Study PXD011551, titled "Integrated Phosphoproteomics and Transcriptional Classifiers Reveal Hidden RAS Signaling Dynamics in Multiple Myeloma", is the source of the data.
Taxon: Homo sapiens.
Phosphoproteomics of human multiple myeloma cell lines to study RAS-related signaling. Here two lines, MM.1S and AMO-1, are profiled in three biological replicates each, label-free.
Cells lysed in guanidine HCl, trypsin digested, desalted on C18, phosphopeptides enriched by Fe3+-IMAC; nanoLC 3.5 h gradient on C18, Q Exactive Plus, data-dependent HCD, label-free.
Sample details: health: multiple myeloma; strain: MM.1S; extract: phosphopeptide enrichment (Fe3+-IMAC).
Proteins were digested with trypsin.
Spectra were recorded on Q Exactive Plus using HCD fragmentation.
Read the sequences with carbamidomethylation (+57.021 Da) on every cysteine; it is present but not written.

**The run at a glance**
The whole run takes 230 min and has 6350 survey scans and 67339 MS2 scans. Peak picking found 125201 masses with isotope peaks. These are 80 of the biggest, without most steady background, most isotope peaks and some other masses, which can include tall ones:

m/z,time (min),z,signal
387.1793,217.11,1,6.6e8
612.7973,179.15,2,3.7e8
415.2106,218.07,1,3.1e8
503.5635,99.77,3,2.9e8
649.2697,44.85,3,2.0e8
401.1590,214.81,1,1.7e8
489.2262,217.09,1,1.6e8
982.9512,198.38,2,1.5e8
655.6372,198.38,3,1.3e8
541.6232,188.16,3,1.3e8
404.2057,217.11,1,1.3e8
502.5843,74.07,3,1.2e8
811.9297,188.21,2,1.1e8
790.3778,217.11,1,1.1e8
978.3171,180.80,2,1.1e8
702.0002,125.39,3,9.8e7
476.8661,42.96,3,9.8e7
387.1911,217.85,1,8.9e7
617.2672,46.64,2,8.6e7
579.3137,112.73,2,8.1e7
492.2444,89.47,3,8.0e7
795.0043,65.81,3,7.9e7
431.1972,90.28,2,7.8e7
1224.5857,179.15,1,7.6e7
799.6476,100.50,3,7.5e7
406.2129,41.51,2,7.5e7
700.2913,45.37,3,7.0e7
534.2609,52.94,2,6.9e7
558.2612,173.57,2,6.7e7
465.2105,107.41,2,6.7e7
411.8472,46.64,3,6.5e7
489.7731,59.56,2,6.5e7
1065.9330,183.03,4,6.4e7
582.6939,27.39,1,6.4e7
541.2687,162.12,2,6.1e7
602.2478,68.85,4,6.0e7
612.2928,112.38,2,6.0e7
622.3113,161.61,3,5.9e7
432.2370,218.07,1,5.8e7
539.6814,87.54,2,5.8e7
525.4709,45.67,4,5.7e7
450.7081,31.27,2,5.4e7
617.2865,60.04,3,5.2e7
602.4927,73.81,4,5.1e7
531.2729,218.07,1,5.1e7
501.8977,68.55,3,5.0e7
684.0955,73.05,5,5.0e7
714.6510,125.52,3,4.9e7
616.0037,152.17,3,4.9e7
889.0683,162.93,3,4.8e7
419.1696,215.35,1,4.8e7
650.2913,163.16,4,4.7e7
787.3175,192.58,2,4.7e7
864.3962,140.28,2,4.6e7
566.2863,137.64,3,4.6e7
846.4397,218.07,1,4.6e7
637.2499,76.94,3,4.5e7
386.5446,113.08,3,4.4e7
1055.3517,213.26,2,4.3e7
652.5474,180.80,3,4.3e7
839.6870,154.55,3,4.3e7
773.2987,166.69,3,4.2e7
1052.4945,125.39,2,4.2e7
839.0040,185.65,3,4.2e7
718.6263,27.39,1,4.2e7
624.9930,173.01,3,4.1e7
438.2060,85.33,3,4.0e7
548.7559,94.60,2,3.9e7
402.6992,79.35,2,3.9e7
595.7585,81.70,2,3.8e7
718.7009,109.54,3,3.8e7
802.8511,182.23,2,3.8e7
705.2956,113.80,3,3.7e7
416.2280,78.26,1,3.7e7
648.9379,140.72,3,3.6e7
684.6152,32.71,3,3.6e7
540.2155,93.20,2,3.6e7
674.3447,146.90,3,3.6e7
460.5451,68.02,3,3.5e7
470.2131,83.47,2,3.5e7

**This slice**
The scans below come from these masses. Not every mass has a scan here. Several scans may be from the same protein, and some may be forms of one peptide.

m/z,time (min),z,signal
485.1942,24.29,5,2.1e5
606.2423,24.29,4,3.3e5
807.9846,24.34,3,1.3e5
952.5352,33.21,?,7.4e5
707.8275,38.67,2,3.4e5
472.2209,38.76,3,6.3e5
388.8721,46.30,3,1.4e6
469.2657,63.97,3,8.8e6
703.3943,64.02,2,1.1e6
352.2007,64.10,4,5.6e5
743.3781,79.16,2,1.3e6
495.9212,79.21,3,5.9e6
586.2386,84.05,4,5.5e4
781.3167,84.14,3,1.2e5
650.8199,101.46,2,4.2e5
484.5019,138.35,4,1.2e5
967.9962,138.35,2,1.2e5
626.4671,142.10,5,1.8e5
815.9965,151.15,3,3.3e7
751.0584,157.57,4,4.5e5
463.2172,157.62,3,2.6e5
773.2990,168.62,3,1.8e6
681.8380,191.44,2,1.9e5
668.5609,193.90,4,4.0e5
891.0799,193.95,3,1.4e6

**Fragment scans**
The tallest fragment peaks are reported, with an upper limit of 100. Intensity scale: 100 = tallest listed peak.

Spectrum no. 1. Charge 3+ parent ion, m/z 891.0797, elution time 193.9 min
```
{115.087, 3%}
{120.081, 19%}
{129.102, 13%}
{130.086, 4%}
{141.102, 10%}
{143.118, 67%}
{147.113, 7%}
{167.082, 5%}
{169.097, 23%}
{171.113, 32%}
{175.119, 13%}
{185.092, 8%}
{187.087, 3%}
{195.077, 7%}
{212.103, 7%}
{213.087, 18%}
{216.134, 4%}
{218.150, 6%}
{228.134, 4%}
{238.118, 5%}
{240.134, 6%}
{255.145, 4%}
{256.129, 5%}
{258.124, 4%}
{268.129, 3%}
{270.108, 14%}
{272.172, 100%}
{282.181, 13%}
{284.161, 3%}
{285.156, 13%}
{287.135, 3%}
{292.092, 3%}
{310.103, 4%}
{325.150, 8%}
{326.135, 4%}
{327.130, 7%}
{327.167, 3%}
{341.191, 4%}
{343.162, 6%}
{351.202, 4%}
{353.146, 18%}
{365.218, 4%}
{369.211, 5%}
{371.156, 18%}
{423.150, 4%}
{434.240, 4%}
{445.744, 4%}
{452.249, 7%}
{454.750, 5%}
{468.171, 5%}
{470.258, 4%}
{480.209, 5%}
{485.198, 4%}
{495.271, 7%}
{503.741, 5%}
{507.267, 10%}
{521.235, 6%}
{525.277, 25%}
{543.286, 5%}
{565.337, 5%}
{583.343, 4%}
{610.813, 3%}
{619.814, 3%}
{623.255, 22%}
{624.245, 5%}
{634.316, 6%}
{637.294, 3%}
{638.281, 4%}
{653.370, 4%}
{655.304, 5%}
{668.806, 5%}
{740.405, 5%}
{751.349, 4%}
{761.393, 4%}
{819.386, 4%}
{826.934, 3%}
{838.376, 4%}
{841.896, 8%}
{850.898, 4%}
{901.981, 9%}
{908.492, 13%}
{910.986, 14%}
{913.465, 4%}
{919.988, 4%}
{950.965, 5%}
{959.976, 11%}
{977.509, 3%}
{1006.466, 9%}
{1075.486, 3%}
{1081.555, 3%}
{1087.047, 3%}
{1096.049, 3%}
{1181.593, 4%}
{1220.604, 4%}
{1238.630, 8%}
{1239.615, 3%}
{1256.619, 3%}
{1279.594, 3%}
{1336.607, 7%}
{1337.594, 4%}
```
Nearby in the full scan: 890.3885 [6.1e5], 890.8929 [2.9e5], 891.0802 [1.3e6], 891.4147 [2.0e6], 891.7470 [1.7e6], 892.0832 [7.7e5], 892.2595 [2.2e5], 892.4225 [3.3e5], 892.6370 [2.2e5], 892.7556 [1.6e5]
Matches:
1. GLNPDGTPALSTLGGFS(ph)PASKPSS(ph)PR 0.95
From: Cyclin-L1 (CCNL1, Q9UK58)
Ions assigned: 175.119 [y_1+] | 272.172 [y_2+] | 623.255 [y_5+] | 751.349 [y_6+] | 838.376 [y_7+] | 1006.466 [y_9+] | 503.741 [y_9++] | 171.113 [b_2+] | 285.156 [b_3+] | 655.304 [b_7+] | 255.145 [y_2-NH3+] | 341.191 [y_3-H3PO4+] | 525.277 [y_5-H3PO4+] | 653.370 [y_6-H3PO4+] | 740.405 [y_7-H3PO4+] | 908.492 [y_9-H3PO4+] | 454.750 [y_9-H3PO4++] | 1075.486 [y_10-H3PO4+] | 1279.594 [y_12-H3PO4+] | 1336.607 [y_13-H3PO4+] | 668.806 [y_13-H3PO4++] | 819.386 [y_16-H3PO4++] | 959.976 [y_19-H3PO4++] | 268.129 [b_3-NH3+] | 480.209 [b_5-NH3+] | 637.294 [b_7-H2O+] | 638.281 [b_7-NH3+] | 143.118 [a_2+] | 141.102 [int. PA-CO] | 167.082 [int. PS-H2O] | 169.097 [int. PA] | 185.092 [int. PS] | 212.103 [int. NP] | 213.087 [int. PD] | 216.134 [int. SK] | 228.134 [int. LN] | 238.118 [int. GTP-H2O] | 256.129 [int. GTP] | 270.108 [int. PDG] | 282.181 [int. PAL] | 327.130 [int. NPD] | 327.167 [int. GTPA] | 369.211 [int. PALS] | 371.156 [int. PDGT] | 470.258 [int. PALST] | 583.343 [int. PALSTL] | 120.081 [immonium F]

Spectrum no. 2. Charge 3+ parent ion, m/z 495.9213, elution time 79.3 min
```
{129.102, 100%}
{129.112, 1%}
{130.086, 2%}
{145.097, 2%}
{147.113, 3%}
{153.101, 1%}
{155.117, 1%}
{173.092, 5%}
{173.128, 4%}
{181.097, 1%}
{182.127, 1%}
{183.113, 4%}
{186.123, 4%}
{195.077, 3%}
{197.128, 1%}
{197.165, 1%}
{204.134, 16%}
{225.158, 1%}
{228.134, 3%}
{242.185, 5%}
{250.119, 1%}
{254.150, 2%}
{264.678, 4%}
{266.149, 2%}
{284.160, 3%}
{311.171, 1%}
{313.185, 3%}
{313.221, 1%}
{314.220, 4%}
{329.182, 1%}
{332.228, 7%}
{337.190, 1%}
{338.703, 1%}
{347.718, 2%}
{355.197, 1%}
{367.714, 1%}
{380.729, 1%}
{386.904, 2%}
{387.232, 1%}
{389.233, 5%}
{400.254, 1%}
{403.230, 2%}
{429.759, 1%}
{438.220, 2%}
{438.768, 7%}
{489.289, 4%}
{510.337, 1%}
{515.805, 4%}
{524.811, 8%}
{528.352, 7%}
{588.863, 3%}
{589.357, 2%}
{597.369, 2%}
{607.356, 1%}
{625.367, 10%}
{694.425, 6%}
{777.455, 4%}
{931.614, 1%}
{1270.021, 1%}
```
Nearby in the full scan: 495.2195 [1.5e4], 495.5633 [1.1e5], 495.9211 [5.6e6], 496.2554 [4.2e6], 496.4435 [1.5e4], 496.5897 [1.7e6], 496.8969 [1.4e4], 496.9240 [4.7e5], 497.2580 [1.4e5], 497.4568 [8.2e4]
Matches:
1. LKATVT(ph)PS(ph)PVKGK 0.98
From: Nuclear ubiquitous casein and cyclin-dependent kinase substrate 1 (NUCKS1, Q9H1E3)
Ions assigned: 147.113 [y_1+] | 204.134 [y_2+] | 332.228 [y_3+] | 528.352 [y_5+] | 264.678 [y_5++] | 242.185 [b_2+] | 313.221 [b_3+] | 129.102 [y_1-H2O+] | 130.086 [y_1-NH3+] | 186.123 [y_2-H2O+] | 314.220 [y_3-H2O+] | 597.369 [y_6-H3PO4+] | 694.425 [y_7-H3PO4+] | 347.718 [y_7-H3PO4++] | 438.220 [y_8-H3PO4++] | 225.158 [b_2-NH3+] | 400.254 [int. KATV]

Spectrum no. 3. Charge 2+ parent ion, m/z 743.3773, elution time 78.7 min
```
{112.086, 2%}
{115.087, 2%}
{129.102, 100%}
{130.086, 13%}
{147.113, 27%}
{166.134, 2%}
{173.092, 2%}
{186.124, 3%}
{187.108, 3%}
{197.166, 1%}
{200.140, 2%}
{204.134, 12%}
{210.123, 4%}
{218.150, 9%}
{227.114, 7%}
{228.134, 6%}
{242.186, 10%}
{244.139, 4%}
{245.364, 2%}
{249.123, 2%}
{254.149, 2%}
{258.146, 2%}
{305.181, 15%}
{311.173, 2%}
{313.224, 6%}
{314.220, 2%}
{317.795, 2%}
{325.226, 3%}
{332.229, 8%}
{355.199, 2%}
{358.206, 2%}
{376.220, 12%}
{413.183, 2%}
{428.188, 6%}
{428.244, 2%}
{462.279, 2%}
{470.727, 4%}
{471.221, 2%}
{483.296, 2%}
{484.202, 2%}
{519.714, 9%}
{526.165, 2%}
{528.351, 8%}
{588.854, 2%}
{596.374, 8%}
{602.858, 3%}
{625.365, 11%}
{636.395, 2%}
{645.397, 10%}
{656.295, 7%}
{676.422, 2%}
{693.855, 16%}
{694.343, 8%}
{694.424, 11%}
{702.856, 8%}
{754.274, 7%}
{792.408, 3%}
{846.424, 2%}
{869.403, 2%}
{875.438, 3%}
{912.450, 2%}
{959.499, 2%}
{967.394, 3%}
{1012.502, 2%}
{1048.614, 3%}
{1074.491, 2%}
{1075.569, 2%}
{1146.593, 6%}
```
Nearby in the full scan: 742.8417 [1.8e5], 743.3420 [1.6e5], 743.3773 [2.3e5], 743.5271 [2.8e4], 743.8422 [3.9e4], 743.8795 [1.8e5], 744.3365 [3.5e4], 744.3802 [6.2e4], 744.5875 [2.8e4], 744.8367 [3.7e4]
Same neutral mass as scan 2, at another charge. Shared peaks include scan 2's b_2+, b_3+, y_1+, y_2+, y_3+ and y_5+.
Matches:
1. LKATVT(ph)PS(ph)PVKGK 0.90
2. LKAT(ph)VTPS(ph)PVKGK 0.05
From: Nuclear ubiquitous casein and cyclin-dependent kinase substrate 1 (NUCKS1, Q9H1E3)
Ions assigned under the best match: 147.113 [y_1+] | 204.134 [y_2+] | 332.229 [y_3+] | 528.351 [y_5+] | 792.408 [y_7+] | 242.186 [b_2+] | 313.224 [b_3+] | 129.102 [y_1-H2O+] | 130.086 [y_1-NH3+] | 186.124 [y_2-H2O+] | 187.108 [y_2-NH3+] | 314.220 [y_3-H2O+] | 694.424 [y_7-H3PO4+] | 875.438 [y_8-H3PO4+] | 1146.593 [y_11-H3PO4+] | 596.374 [b_6-H3PO4+] | 519.714 [b_9-NH3++] | 325.226 [int. PVK]

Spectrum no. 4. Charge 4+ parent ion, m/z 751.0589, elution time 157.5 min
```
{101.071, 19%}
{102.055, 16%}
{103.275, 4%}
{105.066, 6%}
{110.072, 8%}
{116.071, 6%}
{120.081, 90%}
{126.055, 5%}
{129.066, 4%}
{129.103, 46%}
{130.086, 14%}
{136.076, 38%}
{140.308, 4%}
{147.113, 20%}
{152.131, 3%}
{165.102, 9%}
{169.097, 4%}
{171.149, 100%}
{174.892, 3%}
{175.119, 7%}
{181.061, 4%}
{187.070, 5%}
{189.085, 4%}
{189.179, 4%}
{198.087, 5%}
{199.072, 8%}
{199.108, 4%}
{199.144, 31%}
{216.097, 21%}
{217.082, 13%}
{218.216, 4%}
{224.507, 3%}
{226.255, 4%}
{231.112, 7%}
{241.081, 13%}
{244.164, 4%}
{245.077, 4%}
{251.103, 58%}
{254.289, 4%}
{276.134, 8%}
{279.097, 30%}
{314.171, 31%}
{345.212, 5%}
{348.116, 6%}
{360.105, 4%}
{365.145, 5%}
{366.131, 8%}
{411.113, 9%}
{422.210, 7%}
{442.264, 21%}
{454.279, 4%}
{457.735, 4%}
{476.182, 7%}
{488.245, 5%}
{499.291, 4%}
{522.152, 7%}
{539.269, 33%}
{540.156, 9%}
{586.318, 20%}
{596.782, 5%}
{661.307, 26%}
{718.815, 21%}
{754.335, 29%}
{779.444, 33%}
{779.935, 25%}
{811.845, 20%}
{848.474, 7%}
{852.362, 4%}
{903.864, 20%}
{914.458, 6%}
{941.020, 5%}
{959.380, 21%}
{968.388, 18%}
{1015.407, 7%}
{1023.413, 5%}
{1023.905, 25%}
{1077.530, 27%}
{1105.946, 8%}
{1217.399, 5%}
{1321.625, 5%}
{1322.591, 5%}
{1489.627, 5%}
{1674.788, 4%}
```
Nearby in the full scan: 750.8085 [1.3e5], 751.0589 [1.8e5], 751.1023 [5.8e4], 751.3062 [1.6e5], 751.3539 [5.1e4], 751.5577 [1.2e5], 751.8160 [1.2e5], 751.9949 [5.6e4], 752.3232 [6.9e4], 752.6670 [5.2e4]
Matches:
1. VVDYSQFQES(ph)DDADEDYGRDSGPPTK via the M+1 peak 0.98
From: Nuclear ubiquitous casein and cyclin-dependent kinase substrate 1 (NUCKS1, Q9H1E3)
Ions assigned: 147.113 [y_1+] | 345.212 [y_3+] | 442.264 [y_4+] | 499.291 [y_5+] | 586.318 [y_6+] | 914.458 [y_9+] | 457.735 [y_9++] | 1077.530 [y_10+] | 539.269 [y_10++] | 596.782 [y_11++] | 661.307 [y_12++] | 718.815 [y_13++] | 754.335 [y_14++] | 811.845 [y_15++] | 199.144 [b_2+] | 314.171 [b_3+] | 129.103 [y_1-H2O+] | 130.086 [y_1-NH3+] | 116.071 [y_2-NH3++] | 903.864 [y_17-H3PO4++] | 968.388 [y_18-H3PO4++] | 1105.946 [y_20-H3PO4++] | 171.149 [a_2+] | 187.070 [int. DA] | 198.087 [int. SQ-H2O] | 199.108 [int. PT] | 216.097 [int. SQ] | 217.082 [int. DE-CO] | 245.077 [int. DE] | 251.103 [int. YS] | 276.134 [int. QF] | 279.097 [int. DY] | 348.116 [int. DYS-H2O] | 360.105 [int. DED] | 366.131 [int. DYS] | 101.071 [immonium Q] | 102.055 [immonium E] | 120.081 [immonium F] | 136.076 [immonium Y]

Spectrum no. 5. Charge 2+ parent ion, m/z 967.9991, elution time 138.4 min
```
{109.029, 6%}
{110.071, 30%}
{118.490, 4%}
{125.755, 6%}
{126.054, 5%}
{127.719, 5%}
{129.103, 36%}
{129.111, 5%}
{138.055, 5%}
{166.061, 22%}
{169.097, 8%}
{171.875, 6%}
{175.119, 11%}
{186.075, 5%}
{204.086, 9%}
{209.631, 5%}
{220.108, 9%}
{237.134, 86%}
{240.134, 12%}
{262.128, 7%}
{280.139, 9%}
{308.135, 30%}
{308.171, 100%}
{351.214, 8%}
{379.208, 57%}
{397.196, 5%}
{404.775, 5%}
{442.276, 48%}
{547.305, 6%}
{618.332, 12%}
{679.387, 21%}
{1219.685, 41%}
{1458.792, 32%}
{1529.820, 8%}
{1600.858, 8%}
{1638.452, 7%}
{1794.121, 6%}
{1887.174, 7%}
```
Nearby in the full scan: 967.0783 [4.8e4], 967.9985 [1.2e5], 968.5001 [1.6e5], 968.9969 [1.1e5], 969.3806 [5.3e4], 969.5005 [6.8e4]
Matches:
1. VHAAPAAPSATALPAS(ph)PVAR 0.85
From: SH2 domain-containing protein 3C (SH2D3C, Q8N5H7)
Ions assigned: 175.119 [y_1+] | 442.276 [y_4+] | 237.134 [b_2+] | 308.171 [b_3+] | 379.208 [b_4+] | 618.332 [b_7+] | 679.387 [y_7-H3PO4+] | 1219.685 [y_13-H3PO4+] | 1458.792 [y_16-H3PO4+] | 351.214 [a_4+] | 169.097 [int. AP] | 240.134 [int. AAP] | 280.139 [int. HAA] | 110.071 [immonium H]

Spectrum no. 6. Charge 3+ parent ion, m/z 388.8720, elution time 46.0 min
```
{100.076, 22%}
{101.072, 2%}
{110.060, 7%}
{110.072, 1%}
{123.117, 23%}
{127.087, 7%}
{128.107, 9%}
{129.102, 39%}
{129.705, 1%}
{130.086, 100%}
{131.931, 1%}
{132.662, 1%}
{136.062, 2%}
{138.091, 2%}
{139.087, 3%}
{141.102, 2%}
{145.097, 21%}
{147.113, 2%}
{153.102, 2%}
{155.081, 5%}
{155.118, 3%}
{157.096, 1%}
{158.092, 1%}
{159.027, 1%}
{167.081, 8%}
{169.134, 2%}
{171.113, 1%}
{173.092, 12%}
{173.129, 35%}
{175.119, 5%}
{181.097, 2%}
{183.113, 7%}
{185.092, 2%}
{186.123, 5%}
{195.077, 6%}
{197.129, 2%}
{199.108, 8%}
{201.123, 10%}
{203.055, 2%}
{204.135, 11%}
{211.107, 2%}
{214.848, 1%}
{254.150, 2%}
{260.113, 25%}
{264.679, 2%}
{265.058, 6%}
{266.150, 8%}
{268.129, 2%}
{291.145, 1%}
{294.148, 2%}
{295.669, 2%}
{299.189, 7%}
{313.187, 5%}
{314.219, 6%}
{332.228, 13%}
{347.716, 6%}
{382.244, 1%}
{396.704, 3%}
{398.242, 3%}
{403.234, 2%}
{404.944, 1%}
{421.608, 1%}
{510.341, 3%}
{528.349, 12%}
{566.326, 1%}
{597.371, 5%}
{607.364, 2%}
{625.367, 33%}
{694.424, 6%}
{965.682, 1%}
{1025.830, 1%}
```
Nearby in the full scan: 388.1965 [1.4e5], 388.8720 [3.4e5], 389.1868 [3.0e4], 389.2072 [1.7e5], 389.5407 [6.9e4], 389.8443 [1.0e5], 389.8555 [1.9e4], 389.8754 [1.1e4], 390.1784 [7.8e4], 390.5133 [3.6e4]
Against scan 3, the neutral mass is about 321.15 Da lighter. Recurring here: scan 3's y_1+, y_2+, y_3+ and y_5+.
Matches:
1. ATVTPS(ph)PVKGK 0.99
From: Nuclear ubiquitous casein and cyclin-dependent kinase substrate 1 (NUCKS1, Q9H1E3)
Ions assigned: 147.113 [y_1+] | 204.135 [y_2+] | 332.228 [y_3+] | 528.349 [y_5+] | 264.679 [y_5++] | 396.704 [y_7++] | 173.092 [b_2+] | 129.102 [y_1-H2O+] | 130.086 [y_1-NH3+] | 186.123 [y_2-H2O+] | 314.219 [y_3-H2O+] | 597.371 [y_6-H3PO4+] | 299.189 [y_6-H3PO4++] | 694.424 [y_7-H3PO4+] | 347.716 [y_7-H3PO4++] | 398.242 [y_8-H3PO4++] | 155.081 [b_2-H2O+] | 254.150 [b_3-H2O+] | 145.097 [a_2+] | 382.244 [int. PVKG]

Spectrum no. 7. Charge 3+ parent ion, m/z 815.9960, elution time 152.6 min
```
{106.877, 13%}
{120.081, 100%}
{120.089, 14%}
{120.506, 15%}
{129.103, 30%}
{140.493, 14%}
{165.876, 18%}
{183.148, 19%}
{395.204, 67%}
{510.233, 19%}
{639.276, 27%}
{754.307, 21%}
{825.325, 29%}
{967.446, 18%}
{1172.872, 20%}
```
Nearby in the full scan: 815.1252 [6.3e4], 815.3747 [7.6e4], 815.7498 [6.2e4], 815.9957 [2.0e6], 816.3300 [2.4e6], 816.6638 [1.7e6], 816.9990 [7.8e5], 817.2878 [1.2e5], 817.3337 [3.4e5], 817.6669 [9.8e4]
Matches:
1. KVVDYSQFQES(ph)DDADEDYGR 0.45
2. KVVDYS(ph)QFQESDDADEDYGR 0.35
From: Nuclear ubiquitous casein and cyclin-dependent kinase substrate 1 (NUCKS1, Q9H1E3)
Ions assigned under the best match: 395.204 [y_3+] | 510.233 [y_4+] | 639.276 [y_5+] | 754.307 [y_6+] | 825.325 [y_7+] | 120.081 [immonium F]

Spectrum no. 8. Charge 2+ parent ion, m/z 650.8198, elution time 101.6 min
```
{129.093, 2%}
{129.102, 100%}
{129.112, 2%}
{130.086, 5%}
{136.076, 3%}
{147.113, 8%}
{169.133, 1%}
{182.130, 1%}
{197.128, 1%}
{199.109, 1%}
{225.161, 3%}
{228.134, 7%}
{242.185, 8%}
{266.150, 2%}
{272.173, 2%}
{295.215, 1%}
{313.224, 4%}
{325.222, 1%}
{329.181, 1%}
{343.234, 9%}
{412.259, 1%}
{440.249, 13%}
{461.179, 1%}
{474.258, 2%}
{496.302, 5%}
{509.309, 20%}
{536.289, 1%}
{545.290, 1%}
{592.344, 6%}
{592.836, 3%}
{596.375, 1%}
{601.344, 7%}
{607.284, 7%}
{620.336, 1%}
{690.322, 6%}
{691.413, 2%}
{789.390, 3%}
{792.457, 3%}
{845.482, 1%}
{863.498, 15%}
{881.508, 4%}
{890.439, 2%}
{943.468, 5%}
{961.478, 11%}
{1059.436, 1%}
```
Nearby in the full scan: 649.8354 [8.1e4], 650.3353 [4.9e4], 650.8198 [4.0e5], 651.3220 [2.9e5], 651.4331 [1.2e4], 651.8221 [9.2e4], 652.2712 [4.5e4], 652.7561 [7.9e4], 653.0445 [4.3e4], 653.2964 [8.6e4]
Relative to scan 3, the neutral mass is about 185.12 Da lighter. Recurring here: scan 3's b_2+, b_3+ and y_1+. Shifted by that mass: that scan's y_5+ to 343.234 (y_3+ here), y_7+ to 607.284 (y_5+ here).
Matches:
1. LKATVT(ph)PS(ph)PVK 0.98
From: Nuclear ubiquitous casein and cyclin-dependent kinase substrate 1 (NUCKS1, Q9H1E3)
Ions assigned: 147.113 [y_1+] | 343.234 [y_3+] | 607.284 [y_5+] | 1059.436 [y_9+] | 242.185 [b_2+] | 313.224 [b_3+] | 129.102 [y_1-H2O+] | 130.086 [y_1-NH3+] | 325.222 [y_3-H2O+] | 412.259 [y_4-H3PO4+] | 509.309 [y_5-H3PO4+] | 690.322 [y_6-H3PO4+] | 789.390 [y_7-H3PO4+] | 890.439 [y_8-H3PO4+] | 961.478 [y_9-H3PO4+] | 545.290 [y_10-H3PO4++] | 225.161 [b_2-NH3+] | 295.215 [b_3-H2O+] | 596.375 [b_6-H3PO4+] | 461.179 [int. PS(ph)PV]

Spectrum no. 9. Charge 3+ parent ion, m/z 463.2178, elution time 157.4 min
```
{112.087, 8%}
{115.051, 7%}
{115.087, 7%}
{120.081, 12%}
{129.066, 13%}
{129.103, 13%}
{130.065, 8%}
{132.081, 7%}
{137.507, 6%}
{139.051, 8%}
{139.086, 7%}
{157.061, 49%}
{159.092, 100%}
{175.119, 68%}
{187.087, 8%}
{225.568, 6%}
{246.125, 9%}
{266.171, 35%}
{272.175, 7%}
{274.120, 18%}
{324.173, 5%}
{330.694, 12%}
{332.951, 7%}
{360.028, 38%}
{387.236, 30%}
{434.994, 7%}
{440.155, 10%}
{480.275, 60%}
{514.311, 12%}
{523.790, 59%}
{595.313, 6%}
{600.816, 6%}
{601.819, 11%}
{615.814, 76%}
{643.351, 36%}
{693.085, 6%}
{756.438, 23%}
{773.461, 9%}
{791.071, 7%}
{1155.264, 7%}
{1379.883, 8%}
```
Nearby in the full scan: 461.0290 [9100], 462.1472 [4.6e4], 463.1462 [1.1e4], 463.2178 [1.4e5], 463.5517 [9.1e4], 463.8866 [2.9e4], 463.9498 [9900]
Matches:
1. SS(ph)SSWIESLRR 0.50
2. S(ph)SSSWIESLRR 0.40
3. SSS(ph)SWIESLRR 0.05
From: Phospholipid-transporting ATPase ID (ATP8B2, P98198)
Ions assigned under the best match: 175.119 [y_1+] | 266.171 [y_4++] | 330.694 [y_5++] | 773.461 [y_6+] | 387.236 [y_6++] | 480.275 [y_7++] | 523.790 [y_8++] | 514.311 [y_4-NH3+] | 643.351 [y_5-NH3+] | 756.438 [y_6-NH3+] | 601.819 [y_10-H3PO4++] | 157.061 [b_2-H3PO4+] | 246.125 [int. SW-CO] | 274.120 [int. SW] | 112.087 [immonium R-NH3] | 159.092 [immonium W]

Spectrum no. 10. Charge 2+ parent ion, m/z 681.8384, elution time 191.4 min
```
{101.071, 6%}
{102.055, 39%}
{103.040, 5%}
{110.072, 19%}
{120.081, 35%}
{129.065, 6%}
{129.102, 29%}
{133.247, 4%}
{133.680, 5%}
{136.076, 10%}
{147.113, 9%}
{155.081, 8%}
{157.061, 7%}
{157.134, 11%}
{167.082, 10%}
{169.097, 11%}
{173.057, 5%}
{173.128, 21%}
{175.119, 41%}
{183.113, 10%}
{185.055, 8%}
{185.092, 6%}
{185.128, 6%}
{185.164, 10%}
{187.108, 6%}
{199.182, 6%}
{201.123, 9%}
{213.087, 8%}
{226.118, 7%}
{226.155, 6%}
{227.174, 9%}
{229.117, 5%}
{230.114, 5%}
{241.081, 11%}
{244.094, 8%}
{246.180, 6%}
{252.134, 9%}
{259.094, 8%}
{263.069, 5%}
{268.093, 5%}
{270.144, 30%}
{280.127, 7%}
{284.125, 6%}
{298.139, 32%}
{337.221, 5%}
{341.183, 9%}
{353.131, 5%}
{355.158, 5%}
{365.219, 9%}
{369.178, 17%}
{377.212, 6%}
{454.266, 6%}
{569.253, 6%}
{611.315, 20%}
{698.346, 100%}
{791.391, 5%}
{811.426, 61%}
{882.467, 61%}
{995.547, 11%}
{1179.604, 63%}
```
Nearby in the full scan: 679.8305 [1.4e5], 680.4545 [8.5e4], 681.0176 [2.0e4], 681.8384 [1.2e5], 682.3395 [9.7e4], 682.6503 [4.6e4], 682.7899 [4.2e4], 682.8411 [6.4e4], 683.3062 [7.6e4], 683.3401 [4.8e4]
Matches:
1. LSS(ph)LALSSFTTR 0.65
2. LS(ph)SLALSSFTTR 0.35
From: Phospholipid-transporting ATPase ID (ATP8B2, P98198)
Ions assigned under the best match: 175.119 [y_1+] | 377.212 [y_3+] | 611.315 [y_5+] | 698.346 [y_6+] | 811.426 [y_7+] | 882.467 [y_8+] | 995.547 [y_9+] | 201.123 [b_2+] | 183.113 [b_2-H2O+] | 270.144 [b_3-H3PO4+] | 454.266 [b_5-H3PO4+] | 173.128 [a_2+] | 157.134 [int. LA-CO] | 185.128 [int. LA] | 120.081 [immonium F]

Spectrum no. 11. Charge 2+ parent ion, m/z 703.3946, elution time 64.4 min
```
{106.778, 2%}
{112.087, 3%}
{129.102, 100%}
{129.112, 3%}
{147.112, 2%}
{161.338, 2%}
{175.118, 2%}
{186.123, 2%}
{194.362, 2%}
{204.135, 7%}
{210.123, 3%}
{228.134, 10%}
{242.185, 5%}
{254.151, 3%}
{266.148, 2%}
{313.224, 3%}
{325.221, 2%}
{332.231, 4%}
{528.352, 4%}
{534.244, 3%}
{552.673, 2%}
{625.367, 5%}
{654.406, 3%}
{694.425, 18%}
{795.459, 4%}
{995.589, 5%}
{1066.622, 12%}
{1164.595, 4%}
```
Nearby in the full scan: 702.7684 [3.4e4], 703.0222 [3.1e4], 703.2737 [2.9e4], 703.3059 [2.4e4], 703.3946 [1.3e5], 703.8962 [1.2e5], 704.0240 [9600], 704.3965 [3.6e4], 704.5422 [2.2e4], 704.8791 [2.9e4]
Compared with scan 3, the neutral mass is about 79.97 Da lighter. The peaks in common include scan 3's b_2+, b_3+, y_1+, y_2+, y_3+ and y_5+.
Matches:
1. LKATVTPS(ph)PVKGK 0.95
From: Nuclear ubiquitous casein and cyclin-dependent kinase substrate 1 (NUCKS1, Q9H1E3)
Ions assigned: 147.112 [y_1+] | 204.135 [y_2+] | 332.231 [y_3+] | 528.352 [y_5+] | 1164.595 [y_11+] | 242.185 [b_2+] | 313.224 [b_3+] | 129.102 [y_1-H2O+] | 186.123 [y_2-H2O+] | 795.459 [y_8-H3PO4+] | 995.589 [y_10-H3PO4+] | 1066.622 [y_11-H3PO4+] | 694.425 [b_7-NH3+] | 654.406 [prec-H3PO4++]

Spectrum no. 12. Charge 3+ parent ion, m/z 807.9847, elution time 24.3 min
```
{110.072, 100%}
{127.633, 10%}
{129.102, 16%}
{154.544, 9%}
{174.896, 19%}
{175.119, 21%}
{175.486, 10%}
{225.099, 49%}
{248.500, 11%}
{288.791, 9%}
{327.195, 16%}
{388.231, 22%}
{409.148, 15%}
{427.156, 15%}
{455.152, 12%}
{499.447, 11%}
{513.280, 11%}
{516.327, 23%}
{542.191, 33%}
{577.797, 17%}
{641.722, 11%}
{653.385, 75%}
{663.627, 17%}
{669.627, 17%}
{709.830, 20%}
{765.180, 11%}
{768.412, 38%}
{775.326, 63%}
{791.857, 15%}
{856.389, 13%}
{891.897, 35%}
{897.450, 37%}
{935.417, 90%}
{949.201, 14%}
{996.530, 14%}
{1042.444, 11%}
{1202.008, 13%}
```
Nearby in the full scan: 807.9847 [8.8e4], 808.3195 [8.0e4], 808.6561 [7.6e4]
Matches:
1. DDSHSAEDS(ph)EDEKEDHKNVR 0.99
From: Nuclear ubiquitous casein and cyclin-dependent kinase substrate 1 (NUCKS1, Q9H1E3)
Ions assigned: 175.119 [y_1+] | 388.231 [y_3+] | 516.327 [y_4+] | 653.385 [y_5+] | 327.195 [y_5++] | 768.412 [y_6+] | 897.450 [y_7+] | 513.280 [y_8++] | 577.797 [y_9++] | 455.152 [b_4+] | 542.191 [b_5+] | 791.857 [y_13-H3PO4++] | 856.389 [y_14-H3PO4++] | 891.897 [y_15-H3PO4++] | 935.417 [y_16-H3PO4++] | 427.156 [a_4+] | 775.326 [prec-H3PO4+++] | 225.099 [int. SH] | 110.072 [immonium H]

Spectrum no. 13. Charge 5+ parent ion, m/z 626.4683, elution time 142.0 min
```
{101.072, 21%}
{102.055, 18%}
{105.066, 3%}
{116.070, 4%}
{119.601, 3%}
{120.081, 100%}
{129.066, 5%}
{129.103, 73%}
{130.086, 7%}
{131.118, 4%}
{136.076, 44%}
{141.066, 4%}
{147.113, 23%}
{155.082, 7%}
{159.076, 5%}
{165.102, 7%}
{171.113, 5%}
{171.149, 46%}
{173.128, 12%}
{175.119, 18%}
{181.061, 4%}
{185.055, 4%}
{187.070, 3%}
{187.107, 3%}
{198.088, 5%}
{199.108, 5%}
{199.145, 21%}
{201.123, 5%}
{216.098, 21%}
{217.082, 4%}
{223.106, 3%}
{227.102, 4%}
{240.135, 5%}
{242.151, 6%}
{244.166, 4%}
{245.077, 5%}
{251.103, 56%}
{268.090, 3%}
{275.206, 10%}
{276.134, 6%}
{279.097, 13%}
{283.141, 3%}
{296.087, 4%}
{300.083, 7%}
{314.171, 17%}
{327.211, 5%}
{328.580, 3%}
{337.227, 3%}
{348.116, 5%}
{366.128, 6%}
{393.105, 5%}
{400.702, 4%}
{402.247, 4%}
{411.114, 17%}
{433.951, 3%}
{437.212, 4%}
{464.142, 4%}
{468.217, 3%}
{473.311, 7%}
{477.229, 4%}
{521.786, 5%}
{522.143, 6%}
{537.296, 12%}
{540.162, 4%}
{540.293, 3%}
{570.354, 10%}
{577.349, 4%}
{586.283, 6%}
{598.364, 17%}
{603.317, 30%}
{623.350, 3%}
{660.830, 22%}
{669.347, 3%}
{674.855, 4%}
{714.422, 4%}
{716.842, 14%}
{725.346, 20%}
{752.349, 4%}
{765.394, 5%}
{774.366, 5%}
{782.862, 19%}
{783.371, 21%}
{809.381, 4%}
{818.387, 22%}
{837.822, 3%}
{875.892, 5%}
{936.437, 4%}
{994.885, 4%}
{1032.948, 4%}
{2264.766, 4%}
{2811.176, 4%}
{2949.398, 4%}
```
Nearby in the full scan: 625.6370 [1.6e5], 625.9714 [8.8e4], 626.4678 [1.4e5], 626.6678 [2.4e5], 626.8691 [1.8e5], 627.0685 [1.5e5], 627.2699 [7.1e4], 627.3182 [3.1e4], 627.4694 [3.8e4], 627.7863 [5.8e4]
Matches:
1. VVDYS(ph)QFQESDDADEDYGRDSGPPTKK 0.50
2. VVDYSQFQES(ph)DDADEDYGRDSGPPTKK 0.40
From: Nuclear ubiquitous casein and cyclin-dependent kinase substrate 1 (NUCKS1, Q9H1E3)
Ions assigned under the best match: 147.113 [y_1+] | 275.206 [y_2+] | 473.311 [y_4+] | 570.354 [y_5+] | 714.422 [y_7+] | 521.786 [y_10++] | 603.317 [y_11++] | 660.830 [y_12++] | 725.346 [y_13++] | 782.862 [y_14++] | 818.387 [y_15++] | 875.892 [y_16++] | 199.145 [b_2+] | 314.171 [b_3+] | 477.229 [b_4+] | 129.103 [y_1-H2O+] | 130.086 [y_1-NH3+] | 716.842 [y_13-NH3++] | 774.366 [y_14-NH3++] | 809.381 [y_15-H2O++] | 1032.948 [y_19-NH3++] | 171.149 [a_2+] | 155.082 [int. GP] | 159.076 [int. DA-CO] | 171.113 [int. PT-CO] | 187.070 [int. DA] | 199.108 [int. PT] | 217.082 [int. ES] | 245.077 [int. DE] | 251.103 [int. DY-CO] | 276.134 [int. QF] | 279.097 [int. DY] | 101.072 [immonium Q] | 102.055 [immonium E] | 120.081 [immonium F] | 136.076 [immonium Y]

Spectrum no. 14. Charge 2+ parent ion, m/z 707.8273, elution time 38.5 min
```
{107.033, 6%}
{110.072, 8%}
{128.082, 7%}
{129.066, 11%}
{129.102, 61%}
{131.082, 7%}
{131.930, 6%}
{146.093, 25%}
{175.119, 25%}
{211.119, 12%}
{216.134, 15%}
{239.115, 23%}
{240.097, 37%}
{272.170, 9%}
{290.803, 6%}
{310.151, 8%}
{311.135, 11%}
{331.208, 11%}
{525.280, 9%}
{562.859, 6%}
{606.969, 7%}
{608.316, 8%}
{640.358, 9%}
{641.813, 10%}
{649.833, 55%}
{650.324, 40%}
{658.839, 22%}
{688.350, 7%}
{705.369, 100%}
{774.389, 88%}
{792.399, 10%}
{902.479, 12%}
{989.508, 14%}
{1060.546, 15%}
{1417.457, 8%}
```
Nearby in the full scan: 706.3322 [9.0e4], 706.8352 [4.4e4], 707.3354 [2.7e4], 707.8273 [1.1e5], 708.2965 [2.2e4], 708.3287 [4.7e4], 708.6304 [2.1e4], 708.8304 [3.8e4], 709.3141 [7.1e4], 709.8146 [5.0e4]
Matches:
1. QQASKS(ph)PYNGVR 0.98
From: Cyclin-L1 (CCNL1, Q9UK58)
Ions assigned: 175.119 [y_1+] | 331.208 [y_3+] | 608.316 [y_5+] | 705.369 [y_6+] | 688.350 [y_6-NH3+] | 774.389 [y_7-H3PO4+] | 902.479 [y_8-H3PO4+] | 989.508 [y_9-H3PO4+] | 1060.546 [y_10-H3PO4+] | 239.115 [b_2-H2O+] | 240.097 [b_2-NH3+] | 310.151 [b_3-H2O+] | 311.135 [b_3-NH3+] | 525.280 [b_5-H2O+] | 658.839 [prec-H3PO4++] | 216.134 [int. SK]

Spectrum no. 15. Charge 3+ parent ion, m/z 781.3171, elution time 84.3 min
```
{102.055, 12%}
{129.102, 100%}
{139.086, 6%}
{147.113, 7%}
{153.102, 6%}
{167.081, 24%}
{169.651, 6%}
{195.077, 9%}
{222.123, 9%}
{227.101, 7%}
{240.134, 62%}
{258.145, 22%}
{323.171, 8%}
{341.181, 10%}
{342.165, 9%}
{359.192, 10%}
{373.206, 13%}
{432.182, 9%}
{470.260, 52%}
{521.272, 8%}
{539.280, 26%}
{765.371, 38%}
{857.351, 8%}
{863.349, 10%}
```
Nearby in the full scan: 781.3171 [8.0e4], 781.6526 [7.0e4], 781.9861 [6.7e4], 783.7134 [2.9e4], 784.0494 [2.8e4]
Matches:
1. EKTPS(ph)PKEEDEEPES(ph)PPEK 0.85
From: Nuclear ubiquitous casein and cyclin-dependent kinase substrate 1 (NUCKS1, Q9H1E3)
Ions assigned: 147.113 [y_1+] | 373.206 [y_3+] | 470.260 [y_4+] | 863.349 [y_7+] | 432.182 [y_7++] | 258.145 [b_2+] | 359.192 [b_3+] | 129.102 [y_1-H2O+] | 539.280 [y_5-H3PO4+] | 765.371 [y_7-H3PO4+] | 240.134 [b_2-H2O+] | 341.181 [b_3-H2O+] | 342.165 [b_3-NH3+] | 102.055 [a_1+] | 227.101 [int. EP]

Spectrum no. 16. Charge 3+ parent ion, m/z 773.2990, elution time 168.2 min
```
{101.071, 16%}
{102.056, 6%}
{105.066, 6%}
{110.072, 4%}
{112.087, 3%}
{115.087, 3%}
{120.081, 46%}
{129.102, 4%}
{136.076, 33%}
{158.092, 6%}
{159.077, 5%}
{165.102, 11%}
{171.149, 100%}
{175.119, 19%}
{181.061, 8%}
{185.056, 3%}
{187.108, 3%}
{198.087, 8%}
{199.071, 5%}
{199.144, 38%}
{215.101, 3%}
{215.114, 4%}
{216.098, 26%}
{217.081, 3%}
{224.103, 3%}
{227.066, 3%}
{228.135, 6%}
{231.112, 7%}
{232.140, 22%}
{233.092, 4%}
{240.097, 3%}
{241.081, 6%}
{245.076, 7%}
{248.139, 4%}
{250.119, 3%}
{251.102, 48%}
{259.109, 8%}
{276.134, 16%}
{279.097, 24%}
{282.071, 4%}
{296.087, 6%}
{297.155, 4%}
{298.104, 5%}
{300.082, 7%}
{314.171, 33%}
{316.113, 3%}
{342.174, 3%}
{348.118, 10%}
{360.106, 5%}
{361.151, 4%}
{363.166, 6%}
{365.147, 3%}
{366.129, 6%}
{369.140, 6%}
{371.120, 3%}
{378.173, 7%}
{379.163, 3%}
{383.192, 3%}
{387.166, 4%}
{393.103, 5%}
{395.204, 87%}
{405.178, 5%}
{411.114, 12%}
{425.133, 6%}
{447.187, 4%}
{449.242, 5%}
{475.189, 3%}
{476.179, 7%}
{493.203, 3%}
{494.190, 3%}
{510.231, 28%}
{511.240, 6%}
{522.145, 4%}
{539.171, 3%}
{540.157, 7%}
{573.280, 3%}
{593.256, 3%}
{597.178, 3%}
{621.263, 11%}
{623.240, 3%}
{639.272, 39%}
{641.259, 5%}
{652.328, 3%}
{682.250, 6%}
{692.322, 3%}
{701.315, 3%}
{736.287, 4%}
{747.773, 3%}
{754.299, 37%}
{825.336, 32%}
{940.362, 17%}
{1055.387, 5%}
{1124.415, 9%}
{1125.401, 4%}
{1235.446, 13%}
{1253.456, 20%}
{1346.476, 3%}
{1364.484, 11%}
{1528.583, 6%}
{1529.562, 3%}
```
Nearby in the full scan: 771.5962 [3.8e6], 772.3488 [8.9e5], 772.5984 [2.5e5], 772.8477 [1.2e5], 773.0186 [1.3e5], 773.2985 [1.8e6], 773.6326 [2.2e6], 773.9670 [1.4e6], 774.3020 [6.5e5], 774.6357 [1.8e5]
Matches:
1. VVDYSQFQES(ph)DDADEDYGR 0.98
From: Nuclear ubiquitous casein and cyclin-dependent kinase substrate 1 (NUCKS1, Q9H1E3)
Ions assigned: 175.119 [y_1+] | 232.140 [y_2+] | 395.204 [y_3+] | 510.231 [y_4+] | 639.272 [y_5+] | 754.299 [y_6+] | 825.336 [y_7+] | 940.362 [y_8+] | 1055.387 [y_9+] | 199.144 [b_2+] | 314.171 [b_3+] | 692.322 [b_6+] | 158.092 [y_1-NH3+] | 215.114 [y_2-NH3+] | 378.173 [y_3-NH3+] | 493.203 [y_4-NH3+] | 621.263 [y_5-H2O+] | 736.287 [y_6-H2O+] | 369.140 [y_6-NH3++] | 1124.415 [y_10-H3PO4+] | 1253.456 [y_11-H3PO4+] | 1528.583 [y_13-H3PO4+] | 171.149 [a_2+] | 187.108 [int. VD-CO] | 198.087 [int. SQ-H2O] | 215.101 [int. VD] | 216.098 [int. SQ] | 217.081 [int. DE-CO] | 227.066 [int. DE-H2O] | 233.092 [int. YS-H2O] | 245.076 [int. DE] | 248.139 [int. QF-CO] | 251.102 [int. YS] | 276.134 [int. QF] | 279.097 [int. DY] | 298.104 [int. ADE-H2O] | 316.113 [int. ADE] | 348.118 [int. DYS-H2O] | 360.106 [int. DED] | 361.151 [int. YSQ-H2O] | 363.166 [int. SQF] | 366.129 [int. DYS] | 379.163 [int. YSQ] | 387.166 [int. FQE-H2O] | 405.178 [int. FQE] | 494.190 [int. DYSQ] | 101.071 [immonium Q] | 102.056 [immonium E] | 112.087 [immonium R-NH3] | 120.081 [immonium F] | 136.076 [immonium Y]

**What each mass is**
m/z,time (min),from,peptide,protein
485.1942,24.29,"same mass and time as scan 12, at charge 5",DDSHSAEDS(ph)EDEKEDHKNVR,NUCKS1
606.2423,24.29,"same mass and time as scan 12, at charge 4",DDSHSAEDS(ph)EDEKEDHKNVR,NUCKS1
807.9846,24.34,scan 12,DDSHSAEDS(ph)EDEKEDHKNVR,NUCKS1
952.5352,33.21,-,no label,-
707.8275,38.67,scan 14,QQASKS(ph)PYNGVR,CCNL1
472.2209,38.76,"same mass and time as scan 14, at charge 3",QQASKS(ph)PYNGVR,CCNL1
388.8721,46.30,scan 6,ATVTPS(ph)PVKGK,NUCKS1
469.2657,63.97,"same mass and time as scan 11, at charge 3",LKATVTPS(ph)PVKGK,NUCKS1
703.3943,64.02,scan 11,LKATVTPS(ph)PVKGK,NUCKS1
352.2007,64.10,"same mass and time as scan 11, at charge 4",LKATVTPS(ph)PVKGK,NUCKS1
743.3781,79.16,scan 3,LKATVT(ph)PS(ph)PVKGK (site uncertain),NUCKS1
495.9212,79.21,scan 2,LKATVT(ph)PS(ph)PVKGK,NUCKS1
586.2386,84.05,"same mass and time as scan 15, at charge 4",EKTPS(ph)PKEEDEEPES(ph)PPEK,NUCKS1
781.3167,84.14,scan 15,EKTPS(ph)PKEEDEEPES(ph)PPEK,NUCKS1
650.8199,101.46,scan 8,LKATVT(ph)PS(ph)PVK,NUCKS1
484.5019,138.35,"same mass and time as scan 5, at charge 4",VHAAPAAPSATALPAS(ph)PVAR,SH2D3C
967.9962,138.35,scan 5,VHAAPAAPSATALPAS(ph)PVAR,SH2D3C
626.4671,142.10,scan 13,VVDYS(ph)QFQESDDADEDYGRDSGPPTKK (site uncertain),NUCKS1
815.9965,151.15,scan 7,KVVDYSQFQES(ph)DDADEDYGR (site uncertain),NUCKS1
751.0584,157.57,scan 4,VVDYSQFQES(ph)DDADEDYGRDSGPPTK via the M+1 peak,NUCKS1
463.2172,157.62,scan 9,SS(ph)SSWIESLRR (site uncertain),ATP8B2
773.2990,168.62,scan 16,VVDYSQFQES(ph)DDADEDYGR,NUCKS1
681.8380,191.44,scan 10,LSS(ph)LALSSFTTR (site uncertain),ATP8B2
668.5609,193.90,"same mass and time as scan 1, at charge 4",GLNPDGTPALSTLGGFS(ph)PASKPSS(ph)PR,CCNL1
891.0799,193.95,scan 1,GLNPDGTPALSTLGGFS(ph)PASKPSS(ph)PR,CCNL1

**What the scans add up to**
- Scans 1 and 14: 2 peptides of Cyclin-L1 (CCNL1, Q9UK58). These scans cover residues 319-344 and 369-380 of its 526 residues.
- Scans 2, 3, 4, 6, 7, 8, 11, 12, 13, 15 and 16: 9 peptides of Nuclear ubiquitous casein and cyclin-dependent kinase substrate 1 (NUCKS1, Q9H1E3). These scans cover residues 9-36, 71-90, 174-186 and 200-218 of its 243 residues.
- Scans 9 and 10: 2 peptides of Phospholipid-transporting ATPase ID (ATP8B2, P98198). These scans cover residues 1168-1190 of its 1209 residues.